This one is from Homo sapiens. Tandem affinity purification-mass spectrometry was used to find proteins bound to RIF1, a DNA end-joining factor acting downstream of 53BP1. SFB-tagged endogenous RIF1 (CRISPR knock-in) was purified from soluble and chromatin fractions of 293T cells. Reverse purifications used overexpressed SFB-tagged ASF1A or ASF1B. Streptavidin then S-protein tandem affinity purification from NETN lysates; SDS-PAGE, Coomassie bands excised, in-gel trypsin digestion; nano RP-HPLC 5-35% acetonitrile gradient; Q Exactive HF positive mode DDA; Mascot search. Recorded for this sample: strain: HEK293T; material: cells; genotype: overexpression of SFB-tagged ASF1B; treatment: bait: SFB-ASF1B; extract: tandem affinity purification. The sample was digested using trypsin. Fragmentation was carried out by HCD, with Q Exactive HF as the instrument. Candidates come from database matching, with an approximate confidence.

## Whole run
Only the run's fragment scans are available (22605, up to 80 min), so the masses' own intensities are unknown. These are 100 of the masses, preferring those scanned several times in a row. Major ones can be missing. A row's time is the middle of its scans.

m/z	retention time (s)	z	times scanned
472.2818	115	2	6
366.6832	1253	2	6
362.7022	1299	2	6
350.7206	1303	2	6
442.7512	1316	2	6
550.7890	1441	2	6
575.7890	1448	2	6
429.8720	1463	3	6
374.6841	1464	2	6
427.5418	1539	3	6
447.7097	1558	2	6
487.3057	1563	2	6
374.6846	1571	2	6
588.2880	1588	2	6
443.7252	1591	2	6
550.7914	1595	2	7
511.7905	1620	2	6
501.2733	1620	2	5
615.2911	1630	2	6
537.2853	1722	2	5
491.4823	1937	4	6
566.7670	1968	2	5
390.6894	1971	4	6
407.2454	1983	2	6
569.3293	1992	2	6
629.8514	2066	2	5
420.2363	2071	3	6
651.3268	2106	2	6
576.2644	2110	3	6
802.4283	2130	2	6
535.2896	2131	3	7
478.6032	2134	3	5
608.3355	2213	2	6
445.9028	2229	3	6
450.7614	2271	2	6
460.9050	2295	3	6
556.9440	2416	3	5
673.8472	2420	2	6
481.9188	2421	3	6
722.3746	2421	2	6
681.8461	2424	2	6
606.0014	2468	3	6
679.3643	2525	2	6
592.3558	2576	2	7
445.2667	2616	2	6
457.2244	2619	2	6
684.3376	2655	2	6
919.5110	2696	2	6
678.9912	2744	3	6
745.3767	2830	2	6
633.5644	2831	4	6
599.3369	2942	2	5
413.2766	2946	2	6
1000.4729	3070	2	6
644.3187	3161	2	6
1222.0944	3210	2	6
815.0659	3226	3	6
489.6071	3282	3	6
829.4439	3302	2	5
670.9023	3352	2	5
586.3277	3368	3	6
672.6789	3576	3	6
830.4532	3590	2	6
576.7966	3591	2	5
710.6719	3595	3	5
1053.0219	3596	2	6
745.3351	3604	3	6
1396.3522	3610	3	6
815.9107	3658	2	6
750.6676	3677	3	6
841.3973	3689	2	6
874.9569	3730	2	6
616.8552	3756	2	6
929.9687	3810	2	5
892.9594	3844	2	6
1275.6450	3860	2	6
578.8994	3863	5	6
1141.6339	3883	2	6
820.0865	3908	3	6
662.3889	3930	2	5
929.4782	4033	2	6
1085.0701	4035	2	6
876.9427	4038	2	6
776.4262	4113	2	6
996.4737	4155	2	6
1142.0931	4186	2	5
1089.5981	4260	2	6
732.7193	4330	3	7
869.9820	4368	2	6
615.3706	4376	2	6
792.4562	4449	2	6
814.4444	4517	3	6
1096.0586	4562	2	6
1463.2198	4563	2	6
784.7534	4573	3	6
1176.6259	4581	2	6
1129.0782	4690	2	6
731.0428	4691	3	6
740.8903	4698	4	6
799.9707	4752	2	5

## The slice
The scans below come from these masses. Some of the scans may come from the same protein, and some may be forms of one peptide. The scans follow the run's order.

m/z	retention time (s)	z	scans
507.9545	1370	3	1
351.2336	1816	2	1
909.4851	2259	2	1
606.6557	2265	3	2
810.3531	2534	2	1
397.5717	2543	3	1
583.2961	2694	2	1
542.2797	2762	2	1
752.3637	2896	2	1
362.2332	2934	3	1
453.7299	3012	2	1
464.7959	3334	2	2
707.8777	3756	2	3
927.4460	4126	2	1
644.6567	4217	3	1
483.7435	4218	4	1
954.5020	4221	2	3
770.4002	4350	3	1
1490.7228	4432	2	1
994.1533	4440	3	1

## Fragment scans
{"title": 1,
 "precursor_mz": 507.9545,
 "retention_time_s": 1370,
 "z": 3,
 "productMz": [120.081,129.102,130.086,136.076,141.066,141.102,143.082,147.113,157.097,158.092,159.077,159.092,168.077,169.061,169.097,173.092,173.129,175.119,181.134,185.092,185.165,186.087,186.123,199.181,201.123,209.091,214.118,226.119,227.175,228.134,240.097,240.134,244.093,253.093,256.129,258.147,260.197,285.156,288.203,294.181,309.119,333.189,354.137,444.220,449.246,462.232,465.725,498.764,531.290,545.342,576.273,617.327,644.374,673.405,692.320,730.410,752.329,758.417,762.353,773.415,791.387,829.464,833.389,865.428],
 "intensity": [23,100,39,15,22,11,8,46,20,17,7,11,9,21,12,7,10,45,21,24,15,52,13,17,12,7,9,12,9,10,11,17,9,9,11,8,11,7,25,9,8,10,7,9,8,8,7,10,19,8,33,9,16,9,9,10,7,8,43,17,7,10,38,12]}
Fragment matches: y_1 (147.113) | y_2 (260.197) | b_2 (186.087) | b_3 (285.156) | b_8²⁺ (449.246) | y_1-H2O (129.102) | y_1-NH3 (130.086) | b_2-H2O (168.077) | b_2-NH3 (169.061) | a_2 (158.092)
Candidate: ANVINKQEHDIIK (confidence 0.90)

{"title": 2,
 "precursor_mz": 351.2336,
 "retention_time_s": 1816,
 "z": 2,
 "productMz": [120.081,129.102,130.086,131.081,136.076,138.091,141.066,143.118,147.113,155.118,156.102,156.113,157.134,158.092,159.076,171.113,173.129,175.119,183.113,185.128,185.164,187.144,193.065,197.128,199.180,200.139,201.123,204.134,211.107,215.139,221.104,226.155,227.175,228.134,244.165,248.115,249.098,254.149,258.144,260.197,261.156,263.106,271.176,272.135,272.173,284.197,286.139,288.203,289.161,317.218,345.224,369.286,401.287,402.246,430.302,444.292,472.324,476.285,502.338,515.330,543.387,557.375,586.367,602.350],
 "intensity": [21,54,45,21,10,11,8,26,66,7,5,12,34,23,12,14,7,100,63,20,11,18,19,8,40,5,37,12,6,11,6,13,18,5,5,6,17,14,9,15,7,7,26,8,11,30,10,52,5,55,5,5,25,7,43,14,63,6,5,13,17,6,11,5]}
Fragment matches: y_1 (147.113) | y_2 (260.197) | y_3 (317.218) | y_4 (430.302) | y_5 (543.387) | b_2 (159.076) | y_1-H2O (129.102) | y_1-NH3 (130.086) | b_2-H2O (141.066) | b_3-H2O (254.149) | a_2 (131.081) | a_3 (244.165) | int IIG (284.197)
Candidate: GTIIGIK (confidence 0.90); else KAKGLGK (confidence 0.10)
The fragments do not clearly separate these candidates.

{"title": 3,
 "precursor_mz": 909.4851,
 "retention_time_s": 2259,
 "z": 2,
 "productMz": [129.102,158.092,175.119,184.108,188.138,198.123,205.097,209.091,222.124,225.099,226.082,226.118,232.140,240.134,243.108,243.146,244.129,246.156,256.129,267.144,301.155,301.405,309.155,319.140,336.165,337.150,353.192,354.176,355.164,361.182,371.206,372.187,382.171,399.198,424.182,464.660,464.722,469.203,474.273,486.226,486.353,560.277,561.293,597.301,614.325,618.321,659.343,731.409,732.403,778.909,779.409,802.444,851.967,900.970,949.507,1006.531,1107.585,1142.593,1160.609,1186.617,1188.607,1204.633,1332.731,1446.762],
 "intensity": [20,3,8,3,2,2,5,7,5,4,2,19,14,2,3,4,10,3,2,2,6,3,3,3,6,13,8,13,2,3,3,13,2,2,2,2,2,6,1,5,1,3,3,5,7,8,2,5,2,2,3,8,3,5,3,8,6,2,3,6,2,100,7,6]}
Fragment matches: y_1 (175.119) | y_2 (232.140) | y_3 (361.182) | y_4 (474.273) | y_5 (561.293) | y_6 (618.321) | y_7 (731.409) | y_8 (802.444) | y_9 (949.507) | y_10 (1006.531) | y_11 (1107.585) | y_12 (1204.633) | y_13 (1332.731) | y_14 (1446.762) | y_16²⁺ (851.967) | b_2 (244.129) | b_3 (372.187) | b_4 (486.226) | b_5 (614.325) | y_1-NH3 (158.092) | y_12-H2O (1186.617) | y_15-H2O²⁺ (778.909) | y_15-NH3²⁺ (779.409) | b_2-H2O (226.118) | b_3-H2O (354.176) | b_3-NH3 (355.164) | b_4-NH3 (469.203) | b_5-NH3 (597.301) | parent-NH3²⁺ (900.970) | int GF (205.097) | int QN (243.108) | int NK (243.146) | int PTG (256.129) | int KQN (371.206)
Candidate: DKQNKPTGFALGSIEGR (confidence 0.99)

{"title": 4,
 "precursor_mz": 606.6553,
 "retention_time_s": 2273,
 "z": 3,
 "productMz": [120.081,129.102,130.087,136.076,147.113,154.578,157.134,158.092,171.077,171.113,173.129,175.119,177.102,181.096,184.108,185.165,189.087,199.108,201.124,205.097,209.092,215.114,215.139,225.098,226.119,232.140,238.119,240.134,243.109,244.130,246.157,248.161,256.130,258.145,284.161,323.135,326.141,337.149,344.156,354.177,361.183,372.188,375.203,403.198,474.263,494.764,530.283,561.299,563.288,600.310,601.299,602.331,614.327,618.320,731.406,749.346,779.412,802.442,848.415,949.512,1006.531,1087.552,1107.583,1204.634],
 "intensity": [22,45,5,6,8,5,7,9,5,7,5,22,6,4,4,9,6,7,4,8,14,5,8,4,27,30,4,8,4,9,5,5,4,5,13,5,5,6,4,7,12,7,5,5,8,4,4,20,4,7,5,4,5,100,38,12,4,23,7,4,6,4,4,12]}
The same neutral mass as scan 3, at another charge and at about the same time. Shared peaks include that scan's y_5, y_6, y_7, y_8, y_9, y_10, y_11 and y_12.
Fragment matches: y_1 (175.119) | y_2 (232.140) | y_3 (361.183) | y_3²⁺ (181.096) | y_4 (474.263) | y_5 (561.299) | y_6 (618.320) | y_7 (731.406) | y_8 (802.442) | y_9 (949.512) | y_10 (1006.531) | y_11 (1107.583) | y_12 (1204.634) | b_2 (244.130) | b_3 (372.188) | b_5 (614.327) | b_10 (1087.552) | y_1-NH3 (158.092) | y_2-NH3 (215.114) | y_3-NH3 (344.156) | y_6-H2O (600.310) | y_6-NH3 (601.299) | y_10-H2O²⁺ (494.764) | y_15-NH3²⁺ (779.412) | b_2-H2O (226.119) | b_3-H2O (354.177) | int LG (171.113) | int SI-CO (173.129) | int GF-CO (177.102) | int PT (199.108) | int SI (201.124) | int GF (205.097) | int PTG-H2O (238.119) | int LGS-H2O (240.134) | int QN (243.109) | int PTG (256.130) | int LGS (258.145) | int PTGF (403.198) | immonium F (120.081)
Candidate: DKQNKPTGFALGSIEGR (confidence 0.98)

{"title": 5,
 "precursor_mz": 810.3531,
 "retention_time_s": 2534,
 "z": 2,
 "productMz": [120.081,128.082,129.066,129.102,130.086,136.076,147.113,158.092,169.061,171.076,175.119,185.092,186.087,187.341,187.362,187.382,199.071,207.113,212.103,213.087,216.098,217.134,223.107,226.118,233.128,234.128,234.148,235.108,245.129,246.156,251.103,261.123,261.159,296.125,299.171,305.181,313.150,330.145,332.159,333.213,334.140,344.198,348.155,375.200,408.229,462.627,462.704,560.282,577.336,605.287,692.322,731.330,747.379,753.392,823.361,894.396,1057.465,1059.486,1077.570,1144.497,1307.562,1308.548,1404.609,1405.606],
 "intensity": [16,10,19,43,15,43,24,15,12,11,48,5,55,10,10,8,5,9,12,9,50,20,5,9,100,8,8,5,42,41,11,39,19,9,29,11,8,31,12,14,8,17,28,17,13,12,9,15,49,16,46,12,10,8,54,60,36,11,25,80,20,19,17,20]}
Fragment matches: y_1 (175.119) | y_2 (246.156) | y_3 (375.200) | y_5 (605.287) | y_6 (692.322) | y_7 (823.361) | y_8 (894.396) | y_9 (1057.465) | y_10 (1144.497) | y_11 (1307.562) | y_12 (1404.609) | b_2 (216.098) | b_3 (313.150) | y_1-NH3 (158.092) | b_2-NH3 (199.071) | b_3-NH3 (296.125) | int PYS-H2O (330.145) | int PYS (348.155) | immonium Y (136.076) | y_12 isotope (1405.606)
Candidate: TNPYSYAMSTEEAR (confidence 0.99)

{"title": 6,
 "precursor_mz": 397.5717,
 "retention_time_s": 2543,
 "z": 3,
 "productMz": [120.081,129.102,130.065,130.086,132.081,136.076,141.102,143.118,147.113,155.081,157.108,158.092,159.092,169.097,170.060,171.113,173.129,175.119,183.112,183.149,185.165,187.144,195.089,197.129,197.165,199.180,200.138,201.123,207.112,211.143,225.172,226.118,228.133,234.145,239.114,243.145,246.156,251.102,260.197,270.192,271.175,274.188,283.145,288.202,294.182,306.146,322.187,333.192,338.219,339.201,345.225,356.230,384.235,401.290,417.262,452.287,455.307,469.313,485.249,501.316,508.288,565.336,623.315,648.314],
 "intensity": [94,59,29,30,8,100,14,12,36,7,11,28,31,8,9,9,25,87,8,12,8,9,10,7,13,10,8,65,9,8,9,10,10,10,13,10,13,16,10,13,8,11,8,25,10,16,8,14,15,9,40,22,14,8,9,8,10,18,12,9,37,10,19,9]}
Fragment matches: y_1 (175.119) | y_2 (288.202) | y_3 (345.225) | y_4 (508.288) | y_5 (623.315) | b_2 (243.145) | b_3 (356.230) | b_4 (469.313) | y_1-H2O (157.108) | y_1-NH3 (158.092) | y_2-H2O (270.192) | y_2-NH3 (271.175) | b_2-NH3 (226.118) | b_3-H2O (338.219) | b_3-NH3 (339.201) | b_4-NH3 (452.287) | immonium Y (136.076)
Candidate: KNILVDYGLR (confidence 0.99)

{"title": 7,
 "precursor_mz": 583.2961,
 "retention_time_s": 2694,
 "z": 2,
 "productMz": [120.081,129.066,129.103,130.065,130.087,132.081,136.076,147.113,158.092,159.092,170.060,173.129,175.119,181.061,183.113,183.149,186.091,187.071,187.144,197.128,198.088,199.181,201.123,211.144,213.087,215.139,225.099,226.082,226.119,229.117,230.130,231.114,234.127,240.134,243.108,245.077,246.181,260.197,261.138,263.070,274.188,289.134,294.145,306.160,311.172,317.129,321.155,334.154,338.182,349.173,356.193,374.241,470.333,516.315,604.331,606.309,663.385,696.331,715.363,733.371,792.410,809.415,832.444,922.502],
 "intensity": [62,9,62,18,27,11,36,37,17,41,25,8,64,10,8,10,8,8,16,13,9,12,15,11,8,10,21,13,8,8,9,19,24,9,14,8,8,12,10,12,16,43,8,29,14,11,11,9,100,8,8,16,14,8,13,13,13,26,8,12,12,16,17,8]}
Fragment matches: y_1 (147.113) | y_2 (246.181) | y_4 (374.241) | y_6 (604.331) | y_7 (733.371) | y_8 (832.444) | b_2 (334.154) | y_1-H2O (129.103) | y_1-NH3 (130.087) | y_7-H2O (715.363) | a_2 (306.160) | immonium F (120.081) | immonium W (159.092)
Candidate: WFVETEGAVK (confidence 0.99)

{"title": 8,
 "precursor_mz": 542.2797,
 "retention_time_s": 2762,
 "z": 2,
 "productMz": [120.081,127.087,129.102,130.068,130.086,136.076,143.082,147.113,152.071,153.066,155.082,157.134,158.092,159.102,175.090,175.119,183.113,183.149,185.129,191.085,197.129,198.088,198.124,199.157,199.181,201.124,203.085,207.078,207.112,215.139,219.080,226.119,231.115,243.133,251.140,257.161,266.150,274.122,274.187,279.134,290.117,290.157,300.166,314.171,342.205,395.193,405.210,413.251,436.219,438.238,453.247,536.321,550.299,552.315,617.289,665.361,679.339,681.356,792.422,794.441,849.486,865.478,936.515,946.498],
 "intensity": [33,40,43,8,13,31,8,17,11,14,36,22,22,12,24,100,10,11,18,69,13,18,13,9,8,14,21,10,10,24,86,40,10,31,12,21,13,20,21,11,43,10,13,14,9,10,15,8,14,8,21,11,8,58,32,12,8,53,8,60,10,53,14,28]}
Fragment matches: y_1 (175.119) | y_2 (274.187) | y_4 (536.321) | y_5 (665.361) | y_7 (865.478) | y_8 (936.515) | b_2 (219.080) | y_1-NH3 (158.092) | y_2-NH3 (257.161) | b_2-CH4SO (155.082) | a_2 (191.085) | int LEV (342.205) | immonium Y (136.076)
Candidate: M[+15.9949]ASLEVYVR (confidence 0.99)

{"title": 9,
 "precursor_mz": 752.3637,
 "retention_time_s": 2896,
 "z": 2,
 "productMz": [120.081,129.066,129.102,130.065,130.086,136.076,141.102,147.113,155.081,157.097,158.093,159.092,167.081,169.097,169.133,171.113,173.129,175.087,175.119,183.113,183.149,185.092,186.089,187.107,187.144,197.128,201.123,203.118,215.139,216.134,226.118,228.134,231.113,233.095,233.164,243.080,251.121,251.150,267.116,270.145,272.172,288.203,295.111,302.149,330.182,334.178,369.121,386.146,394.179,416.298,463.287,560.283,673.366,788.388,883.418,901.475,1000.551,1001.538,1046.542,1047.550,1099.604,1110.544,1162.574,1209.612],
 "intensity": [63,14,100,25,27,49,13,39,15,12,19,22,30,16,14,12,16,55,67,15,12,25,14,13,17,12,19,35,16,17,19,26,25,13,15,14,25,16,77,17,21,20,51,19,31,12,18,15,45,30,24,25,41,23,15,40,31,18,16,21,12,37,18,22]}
Fragment matches: y_1 (147.113) | y_4 (463.287) | y_7 (883.418) | y_10 (1110.544) | y_11 (1209.612) | b_2 (295.111) | b_3 (394.179) | y_1-H2O (129.102) | y_1-NH3 (130.086) | b_2-CH4SO (231.113) | b_3-CH4SO (330.182) | a_2 (267.116) | int GGL (228.134) | immonium F (120.081) | immonium W (159.092)
Candidate: M[+15.9949]FVGGLSW[+31.9898]DTSKK (confidence 0.40); else something unlisted (confidence 0.60)

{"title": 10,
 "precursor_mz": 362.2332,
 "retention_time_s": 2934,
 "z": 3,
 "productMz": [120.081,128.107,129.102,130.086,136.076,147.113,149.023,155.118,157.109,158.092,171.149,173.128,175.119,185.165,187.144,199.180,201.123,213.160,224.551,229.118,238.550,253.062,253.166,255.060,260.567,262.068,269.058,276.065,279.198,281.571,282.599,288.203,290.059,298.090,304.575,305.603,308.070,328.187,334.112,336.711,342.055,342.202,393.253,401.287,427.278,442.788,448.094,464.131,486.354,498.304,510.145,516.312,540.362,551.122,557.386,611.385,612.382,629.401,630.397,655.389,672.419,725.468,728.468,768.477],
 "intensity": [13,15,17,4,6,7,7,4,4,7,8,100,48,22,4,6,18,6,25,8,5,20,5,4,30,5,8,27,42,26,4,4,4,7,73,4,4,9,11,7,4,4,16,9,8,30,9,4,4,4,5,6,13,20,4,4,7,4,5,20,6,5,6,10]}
Fragment matches: y_1 (175.119) | y_4 (557.386) | y_4²⁺ (279.198) | y_5 (672.419) | y_5²⁺ (336.711) | y_6²⁺ (393.253) | y_7²⁺ (442.788) | b_2 (201.123) | y_1-H2O (157.109) | y_1-NH3 (158.092) | y_3-NH3 (427.278) | y_4-NH3 (540.362) | y_5-NH3 (655.389) | y_6-NH3 (768.477) | a_2 (173.128) | int VLD (328.187) | int LDL (342.202) | int DLLR (498.304)
Candidate: TVVLDLLRR (confidence 0.99)

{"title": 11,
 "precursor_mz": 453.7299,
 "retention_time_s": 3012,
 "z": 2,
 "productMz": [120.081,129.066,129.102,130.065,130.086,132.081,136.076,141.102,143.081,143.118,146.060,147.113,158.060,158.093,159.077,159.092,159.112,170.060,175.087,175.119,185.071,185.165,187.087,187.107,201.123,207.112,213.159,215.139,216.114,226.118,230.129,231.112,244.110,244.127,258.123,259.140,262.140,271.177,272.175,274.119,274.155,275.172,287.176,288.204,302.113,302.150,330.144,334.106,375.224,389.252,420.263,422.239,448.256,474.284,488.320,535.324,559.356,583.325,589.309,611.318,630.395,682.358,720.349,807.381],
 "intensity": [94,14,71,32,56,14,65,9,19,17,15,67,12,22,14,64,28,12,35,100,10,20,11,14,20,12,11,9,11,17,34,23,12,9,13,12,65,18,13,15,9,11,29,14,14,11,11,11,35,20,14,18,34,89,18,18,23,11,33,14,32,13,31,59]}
Fragment matches: y_1 (175.119) | y_2 (288.204) | y_3 (474.284) | y_4 (589.309) | y_5 (720.349) | y_6 (807.381) | b_2 (187.107) | y_1-NH3 (158.093) | y_2-NH3 (271.177) | a_2 (159.112) | int SMD (334.106) | immonium W (159.092)
Candidate: VSMDWLR (confidence 0.99)

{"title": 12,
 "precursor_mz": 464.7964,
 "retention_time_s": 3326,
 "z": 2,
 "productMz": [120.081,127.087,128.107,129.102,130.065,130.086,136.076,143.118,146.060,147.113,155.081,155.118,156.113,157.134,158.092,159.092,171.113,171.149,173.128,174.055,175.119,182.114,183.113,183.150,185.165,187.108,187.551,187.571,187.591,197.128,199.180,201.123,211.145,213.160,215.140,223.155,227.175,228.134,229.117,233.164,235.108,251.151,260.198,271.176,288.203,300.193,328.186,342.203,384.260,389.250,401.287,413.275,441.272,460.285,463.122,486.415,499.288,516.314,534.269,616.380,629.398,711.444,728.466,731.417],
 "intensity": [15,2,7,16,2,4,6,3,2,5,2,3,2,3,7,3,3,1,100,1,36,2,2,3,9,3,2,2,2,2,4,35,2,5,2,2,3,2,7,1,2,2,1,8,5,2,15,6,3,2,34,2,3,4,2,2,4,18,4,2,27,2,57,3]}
Relative to scan 10, the neutral mass is about 156.10 Da lighter. The peaks in common include that scan's b_2 and y_1. Shifted by that mass: that scan's y_4 to 401.287 (y_3 here), y_5 to 516.314 (y_4 here).
Fragment matches: y_1 (175.119) | y_2 (288.203) | y_3 (401.287) | y_4 (516.314) | y_5 (629.398) | y_6 (728.466) | b_2 (201.123) | b_3 (300.193) | b_4 (413.275) | y_1-NH3 (158.092) | y_2-NH3 (271.176) | y_3-NH3 (384.260) | y_4-NH3 (499.288) | y_6-NH3 (711.444) | b_2-H2O (183.113) | a_2 (173.128) | int VL-CO (185.165) | int LL-CO (199.180) | int VL (213.160) | int LL (227.175) | int LD (229.117) | int VLD (328.186) | int LDL (342.203) | int VLDL (441.272)
Candidate: TVVLDLLR (confidence 0.99)

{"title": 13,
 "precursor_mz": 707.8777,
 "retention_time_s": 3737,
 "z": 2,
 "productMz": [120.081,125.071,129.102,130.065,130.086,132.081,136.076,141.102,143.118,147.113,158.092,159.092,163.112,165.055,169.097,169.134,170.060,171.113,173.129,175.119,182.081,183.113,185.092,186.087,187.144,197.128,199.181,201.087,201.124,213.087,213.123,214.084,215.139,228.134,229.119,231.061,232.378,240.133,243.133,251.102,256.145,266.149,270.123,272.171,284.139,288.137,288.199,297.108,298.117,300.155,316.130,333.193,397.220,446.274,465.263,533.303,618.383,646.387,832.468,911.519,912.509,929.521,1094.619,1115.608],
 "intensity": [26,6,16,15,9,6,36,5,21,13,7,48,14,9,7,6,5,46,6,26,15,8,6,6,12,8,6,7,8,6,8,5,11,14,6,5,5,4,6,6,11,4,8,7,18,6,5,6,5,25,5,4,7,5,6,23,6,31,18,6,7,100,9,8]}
Fragment matches: y_1 (175.119) | y_2 (288.199) | y_4 (446.274) | y_5 (533.303) | y_6 (646.387) | y_7 (832.468) | y_8 (929.521) | y_8²⁺ (465.263) | y_9 (1115.608) | b_2 (171.113) | b_3 (300.155) | y_1-NH3 (158.092) | a_2 (143.118) | int LS-CO (173.129) | int LS-H2O (183.113) | int TI-CO (187.144) | int TI-H2O (197.128) | int AE (201.087) | int LS (201.124) | int TI (215.139) | int WP-CO (256.145) | int WP (284.139) | int EW-CO (288.137) | int EW-H2O (298.117) | int EW (316.130) | int PWL (397.220) | immonium W (159.092)
Candidate: VAEWPWLSGTIR (confidence 0.99)

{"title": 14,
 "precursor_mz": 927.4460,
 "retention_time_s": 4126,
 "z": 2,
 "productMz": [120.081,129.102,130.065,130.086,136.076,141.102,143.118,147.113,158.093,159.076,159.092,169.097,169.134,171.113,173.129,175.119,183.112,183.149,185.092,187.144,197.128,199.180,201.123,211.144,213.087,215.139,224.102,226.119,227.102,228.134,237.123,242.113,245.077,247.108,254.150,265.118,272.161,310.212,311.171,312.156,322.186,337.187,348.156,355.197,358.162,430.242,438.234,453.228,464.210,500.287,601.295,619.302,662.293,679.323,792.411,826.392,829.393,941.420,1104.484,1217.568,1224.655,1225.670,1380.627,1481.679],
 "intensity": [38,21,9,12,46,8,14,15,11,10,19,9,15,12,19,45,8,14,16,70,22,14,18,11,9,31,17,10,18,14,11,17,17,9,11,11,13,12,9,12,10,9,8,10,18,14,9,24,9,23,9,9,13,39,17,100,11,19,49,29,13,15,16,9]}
Fragment matches: y_1 (175.119) | y_2 (322.186) | y_3 (453.228) | y_5 (679.323) | y_6 (826.392) | y_7 (941.420) | y_8 (1104.484) | y_9 (1217.568) | y_10 (1380.627) | y_11 (1481.679) | b_2 (215.139) | b_3 (272.161) | y_1-NH3 (158.093) | y_5-NH3 (662.293) | b_2-H2O (197.128) | b_3-H2O (254.150) | b_4-H2O (355.197) | a_2 (187.144) | int LG-CO (143.118) | int GT (159.076) | int LG (171.113) | int PE (227.102) | int TY-CO (237.123) | int TY-H2O (247.108) | int TY (265.118) | immonium F (120.081) | immonium Y (136.076)
Candidate: TLGTTYIYDFPEMFR (confidence 0.99)

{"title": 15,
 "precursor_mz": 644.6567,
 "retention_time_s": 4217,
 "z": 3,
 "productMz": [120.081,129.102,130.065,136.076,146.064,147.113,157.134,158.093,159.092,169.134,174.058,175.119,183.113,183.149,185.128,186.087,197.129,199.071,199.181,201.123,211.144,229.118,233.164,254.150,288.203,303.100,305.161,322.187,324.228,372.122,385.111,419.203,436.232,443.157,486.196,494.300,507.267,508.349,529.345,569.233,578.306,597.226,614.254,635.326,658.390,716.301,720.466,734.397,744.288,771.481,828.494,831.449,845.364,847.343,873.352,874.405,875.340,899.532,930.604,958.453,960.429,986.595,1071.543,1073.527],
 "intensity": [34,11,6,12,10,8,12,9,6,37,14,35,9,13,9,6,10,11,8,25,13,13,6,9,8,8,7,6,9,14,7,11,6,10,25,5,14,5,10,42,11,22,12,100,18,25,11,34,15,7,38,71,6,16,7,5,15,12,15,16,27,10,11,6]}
Fragment matches: y_1 (175.119) | y_2 (322.187) | y_3 (436.232) | y_4 (507.267) | y_5 (578.306) | y_6 (635.326) | y_7 (734.397) | y_8 (831.449) | y_15²⁺ (874.405) | b_2 (185.128) | b_5 (597.226) | b_6 (744.288) | b_7 (875.340) | y_1-NH3 (158.093) | y_2-NH3 (305.161) | y_3-NH3 (419.203) | a_2 (157.134) | a_5 (569.233) | a_6 (716.301) | a_7 (847.343) | int PV-CO (169.134) | int LP-CO (183.149) | int AN (186.087) | int PV (197.129) | int LP (211.144) | int PVG (254.150) | int ILP (324.228) | immonium F (120.081)
Candidate: LAMQEFMILPVGAANFR and an aluminium ion in place of three protons (+23.958 Da), position not fixed by the fragments (confidence 0.90)

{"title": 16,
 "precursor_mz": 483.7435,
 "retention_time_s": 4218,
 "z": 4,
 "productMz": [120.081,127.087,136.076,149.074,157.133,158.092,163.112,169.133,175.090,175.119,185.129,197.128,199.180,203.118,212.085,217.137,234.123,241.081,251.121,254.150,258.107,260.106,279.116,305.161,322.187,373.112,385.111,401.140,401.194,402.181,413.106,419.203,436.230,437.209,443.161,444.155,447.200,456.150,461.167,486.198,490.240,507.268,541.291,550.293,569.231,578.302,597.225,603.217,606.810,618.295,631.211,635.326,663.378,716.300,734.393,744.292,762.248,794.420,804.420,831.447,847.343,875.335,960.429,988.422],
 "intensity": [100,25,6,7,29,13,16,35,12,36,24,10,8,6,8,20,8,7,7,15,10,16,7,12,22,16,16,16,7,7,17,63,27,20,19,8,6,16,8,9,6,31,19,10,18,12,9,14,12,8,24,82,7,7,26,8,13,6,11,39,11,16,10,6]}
The same neutral mass as scan 15, at another charge and at about the same time. Recurring here: that scan's y_1, y_2, y_3, y_4, y_5, y_6, y_7 and y_8.
Fragment matches: y_1 (175.119) | y_2 (322.187) | y_3 (436.230) | y_4 (507.268) | y_5 (578.302) | y_6 (635.326) | y_7 (734.393) | y_8 (831.447) | b_2 (185.129) | b_5 (597.225) | b_6 (744.292) | b_7 (875.335) | b_8 (988.422) | y_1-NH3 (158.092) | y_2-NH3 (305.161) | y_3-NH3 (419.203) | y_4-NH3 (490.240) | y_6-NH3 (618.295) | a_2 (157.133) | a_5 (569.231) | a_6 (716.300) | a_7 (847.343) | a_8 (960.429) | int PV-CO (169.133) | int PV (197.128) | int FM-CO (251.121) | int PVG (254.150) | int MQ (260.106) | int FM (279.116) | int MQE[+23.9581] (413.106) | immonium F (120.081)
Candidate: LAMQEFMILPVGAANFR + an aluminium ion in place of three protons (+23.958 Da) (site open) (confidence 0.90)

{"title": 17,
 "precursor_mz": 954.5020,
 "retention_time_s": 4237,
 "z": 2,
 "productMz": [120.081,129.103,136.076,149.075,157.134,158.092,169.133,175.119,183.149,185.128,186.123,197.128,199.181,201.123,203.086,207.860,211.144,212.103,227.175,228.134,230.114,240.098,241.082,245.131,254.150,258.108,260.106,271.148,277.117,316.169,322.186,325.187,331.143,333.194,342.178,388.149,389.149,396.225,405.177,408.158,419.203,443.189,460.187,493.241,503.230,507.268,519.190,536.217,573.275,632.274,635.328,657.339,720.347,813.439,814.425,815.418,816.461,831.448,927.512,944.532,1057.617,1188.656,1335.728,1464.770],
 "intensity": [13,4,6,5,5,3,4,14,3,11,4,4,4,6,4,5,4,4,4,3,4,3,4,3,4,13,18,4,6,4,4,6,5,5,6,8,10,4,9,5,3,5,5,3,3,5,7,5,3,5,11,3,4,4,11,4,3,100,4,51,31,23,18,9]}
Relative to scan 16, this peptide measures about 23.96 Da lighter. Shared peaks include scan 16's b_2, y_1, y_2, y_4, y_6 and y_8. Moved by the same mass: that scan's b_5 to 573.275.
Fragment matches: y_1 (175.119) | y_2 (322.186) | y_4 (507.268) | y_6 (635.328) | y_8 (831.448) | y_9 (944.532) | y_10 (1057.617) | y_11 (1188.656) | y_12 (1335.728) | y_13 (1464.770) | b_2 (185.128) | b_3 (316.169) | b_5 (573.275) | y_1-NH3 (158.092) | y_3-NH3 (419.203) | y_8-NH3 (814.425) | y_9-NH3 (927.512) | a_2 (157.134) | int PV-CO (169.133) | int LP-CO (183.149) | int PV (197.128) | int IL-CO (199.181) | int AM (203.086) | int LP (211.144) | int IL (227.175) | int VGA (228.134) | int QE-CO (230.114) | int QE-H2O (240.098) | int MI (245.131) | int PVG (254.150) | int QE (258.108) | int MQ (260.106) | int EF (277.117) | int PVGA (325.187) | int AMQ (331.143) | int MQE (389.149) | int PVGAA (396.225) | int QEF (405.177) | int EFM (408.158) | int AMQE (460.187) | int MQEF (536.217) | immonium F (120.081)
Candidate: LAMQEFMILPVGAANFR (confidence 0.99)

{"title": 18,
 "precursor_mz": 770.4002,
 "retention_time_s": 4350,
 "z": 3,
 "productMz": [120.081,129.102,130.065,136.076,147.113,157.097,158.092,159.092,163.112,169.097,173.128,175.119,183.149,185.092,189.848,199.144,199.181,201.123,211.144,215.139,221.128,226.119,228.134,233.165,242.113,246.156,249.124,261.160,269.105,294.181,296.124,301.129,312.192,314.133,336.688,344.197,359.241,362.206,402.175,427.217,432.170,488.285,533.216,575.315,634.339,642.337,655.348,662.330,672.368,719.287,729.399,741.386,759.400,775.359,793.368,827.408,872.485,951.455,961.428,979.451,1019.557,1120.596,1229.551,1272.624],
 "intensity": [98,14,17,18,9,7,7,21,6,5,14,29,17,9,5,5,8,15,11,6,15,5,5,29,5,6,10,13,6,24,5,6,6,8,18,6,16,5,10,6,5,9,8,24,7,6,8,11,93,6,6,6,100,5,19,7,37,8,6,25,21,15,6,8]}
Fragment matches: y_1 (175.119) | y_2 (246.156) | y_3 (359.241) | y_4 (488.285) | y_5 (575.315) | y_6 (672.368) | y_6²⁺ (336.688) | y_7 (759.400) | y_8 (872.485) | y_9 (1019.557) | y_10 (1120.596) | b_2 (261.160) | b_3 (362.206) | b_5 (662.330) | b_6 (793.368) | b_7 (979.451) | y_1-NH3 (158.092) | y_7-H2O (741.386) | b_3-H2O (344.197) | b_6-H2O (775.359) | b_10-H2O (1272.624) | a_2 (233.165) | a_5 (634.339) | a_7 (951.455) | int SP-CO (157.097) | int LS-CO (173.128) | int PL-CO (183.149) | int SP (185.092) | int LS (201.123) | int PL (211.144) | int LT (215.139) | int TF-CO (221.128) | int TF (249.124) | int HM (269.105) | int PLT-H2O (294.181) | int PSE-H2O (296.124) | int YH (301.129) | int PLT (312.192) | int PSE (314.133) | int TYH (402.175) | int PSEL (427.217) | int YHM (432.170) | int TYHM (533.216) | immonium F (120.081) | immonium Y (136.076) | immonium W (159.092)
Candidate: FLTYHMWPLTFLSPSELAR (confidence 0.99)

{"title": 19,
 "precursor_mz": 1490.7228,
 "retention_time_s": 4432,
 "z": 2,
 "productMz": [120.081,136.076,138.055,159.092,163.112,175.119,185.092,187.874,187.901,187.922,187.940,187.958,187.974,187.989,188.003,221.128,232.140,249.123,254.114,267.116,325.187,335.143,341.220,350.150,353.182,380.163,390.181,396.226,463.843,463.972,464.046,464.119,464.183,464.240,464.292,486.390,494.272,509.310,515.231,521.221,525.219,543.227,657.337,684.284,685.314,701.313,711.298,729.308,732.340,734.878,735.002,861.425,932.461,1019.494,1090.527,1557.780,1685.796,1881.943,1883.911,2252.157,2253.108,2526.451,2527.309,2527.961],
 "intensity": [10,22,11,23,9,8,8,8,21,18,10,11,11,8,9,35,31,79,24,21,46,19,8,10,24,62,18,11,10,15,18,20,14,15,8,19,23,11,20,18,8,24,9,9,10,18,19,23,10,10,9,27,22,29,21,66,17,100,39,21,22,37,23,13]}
Fragment matches: y_1 (175.119) | y_2 (232.140) | y_4 (494.272) | y_5 (657.337) | y_7 (861.425) | y_8 (932.461) | y_9 (1019.494) | y_10 (1090.527) | y_14 (1557.780) | y_17 (1881.943) | y_21 (2252.157) | b_2 (249.123) | b_3 (380.163) | b_4 (543.227) | b_5 (729.308) | b_4-H2O (525.219) | b_5-H2O (711.298) | a_2 (221.128) | a_4 (515.231) | a_5 (701.313) | int PS (185.092) | int PVQ (325.187) | int YW (350.150) | immonium F (120.081) | immonium Y (136.076) | immonium W (159.092)
Candidate: TFMYWPSSVPVQPEQLASAGFYYVGR (confidence 0.99)

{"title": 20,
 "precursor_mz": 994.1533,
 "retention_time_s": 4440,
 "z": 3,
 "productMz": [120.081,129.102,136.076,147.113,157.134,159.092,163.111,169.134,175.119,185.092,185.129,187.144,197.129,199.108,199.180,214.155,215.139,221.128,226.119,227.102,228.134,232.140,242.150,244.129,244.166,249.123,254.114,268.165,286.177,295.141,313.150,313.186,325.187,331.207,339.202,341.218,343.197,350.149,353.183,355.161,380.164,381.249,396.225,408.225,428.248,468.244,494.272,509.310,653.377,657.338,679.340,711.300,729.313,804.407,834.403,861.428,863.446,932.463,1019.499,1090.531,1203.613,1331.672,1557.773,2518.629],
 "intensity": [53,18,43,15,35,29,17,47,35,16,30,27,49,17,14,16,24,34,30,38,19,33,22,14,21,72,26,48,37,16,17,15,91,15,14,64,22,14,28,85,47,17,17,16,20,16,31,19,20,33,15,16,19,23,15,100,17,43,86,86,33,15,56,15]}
Same neutral mass as scan 19, at another charge and at about the same time. Shared peaks include that scan's y_2, y_4, y_5, y_7, y_8, y_9, y_10 and y_14.
Fragment matches: y_1 (175.119) | y_2 (232.140) | y_3 (331.207) | y_4 (494.272) | y_5 (657.338) | y_6 (804.407) | y_7 (861.428) | y_8 (932.463) | y_9 (1019.499) | y_10 (1090.531) | y_11 (1203.613) | y_12 (1331.672) | y_14 (1557.773) | b_2 (249.123) | b_3 (380.164) | b_5 (729.313) | y_15-H2O²⁺ (834.403) | b_5-H2O (711.300) | a_2 (221.128) | int LA-CO (157.134) | int VP-CO (169.134) | int PS (185.092) | int LA (185.129) | int VP (197.129) | int PE-CO (199.108) | int QL-CO (214.155) | int QP (226.119) | int PE (227.102) | int VQ (228.134) | int QL (242.150) | int QLA (313.186) | int PVQ (325.187) | int LASA (343.197) | int YW (350.149) | int QPE (355.161) | int PEQL (468.244) | int PVQPEQ (679.340) | immonium F (120.081) | immonium Y (136.076) | immonium W (159.092)
Candidate: TFMYWPSSVPVQPEQLASAGFYYVGR (confidence 0.99)

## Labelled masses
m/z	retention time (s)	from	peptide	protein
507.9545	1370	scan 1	ANVINKQEHDIIK	BIRC2
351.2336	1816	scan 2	GTIIGIK	-
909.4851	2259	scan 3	DKQNKPTGFALGSIEGR	RAE1
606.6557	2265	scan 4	DKQNKPTGFALGSIEGR	RAE1
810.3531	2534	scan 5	TNPYSYAMSTEEAR	BIRC2
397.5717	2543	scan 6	KNILVDYGLR	ACACB
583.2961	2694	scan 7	WFVETEGAVK	ACACB
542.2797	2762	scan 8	M[+15.9949]ASLEVYVR	ACACB
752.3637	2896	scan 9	M[+15.9949]FVGGLSW[+31.9898]DTSKK (only a guess)	HNRNPAB, if the peptide is right
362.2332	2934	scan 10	TVVLDLLRR	ACACB
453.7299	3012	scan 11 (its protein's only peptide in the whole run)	VSMDWLR	SMG7 (rests on one peptide)
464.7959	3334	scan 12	TVVLDLLR	ACACB
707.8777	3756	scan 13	VAEWPWLSGTIR	KDM3A
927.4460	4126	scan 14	TLGTTYIYDFPEMFR	ACACB
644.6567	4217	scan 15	LAMQEFMILPVGAANFR with an aluminium ion in place of three protons (+23.958 Da) (unlocalised)	ENO1
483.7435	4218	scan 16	LAMQEFMILPVGAANFR and an aluminium ion in place of three protons (+23.958 Da), position not fixed by the fragments	ENO1
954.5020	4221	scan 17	LAMQEFMILPVGAANFR	ENO1
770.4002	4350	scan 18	FLTYHMWPLTFLSPSELAR	BIRC2
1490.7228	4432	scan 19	TFMYWPSSVPVQPEQLASAGFYYVGR	BIRC2
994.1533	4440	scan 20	TFMYWPSSVPVQPEQLASAGFYYVGR	BIRC2

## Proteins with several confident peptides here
- Scans 1, 5, 18, 19 and 20: 4 peptides of Baculoviral IAP repeat-containing protein 2 (BIRC2, Q13490). These scans cover residues 174-206, 275-300 and 485-497 of its 618 residues.
- Scans 6, 7, 8, 10, 12 and 14: 6 peptides of Acetyl-CoA carboxylase 2 (ACACB, O00763). These scans cover residues 1128-1136, 1290-1298, 1450-1459, 1711-1725 and 2362-2371 of its 2458 residues.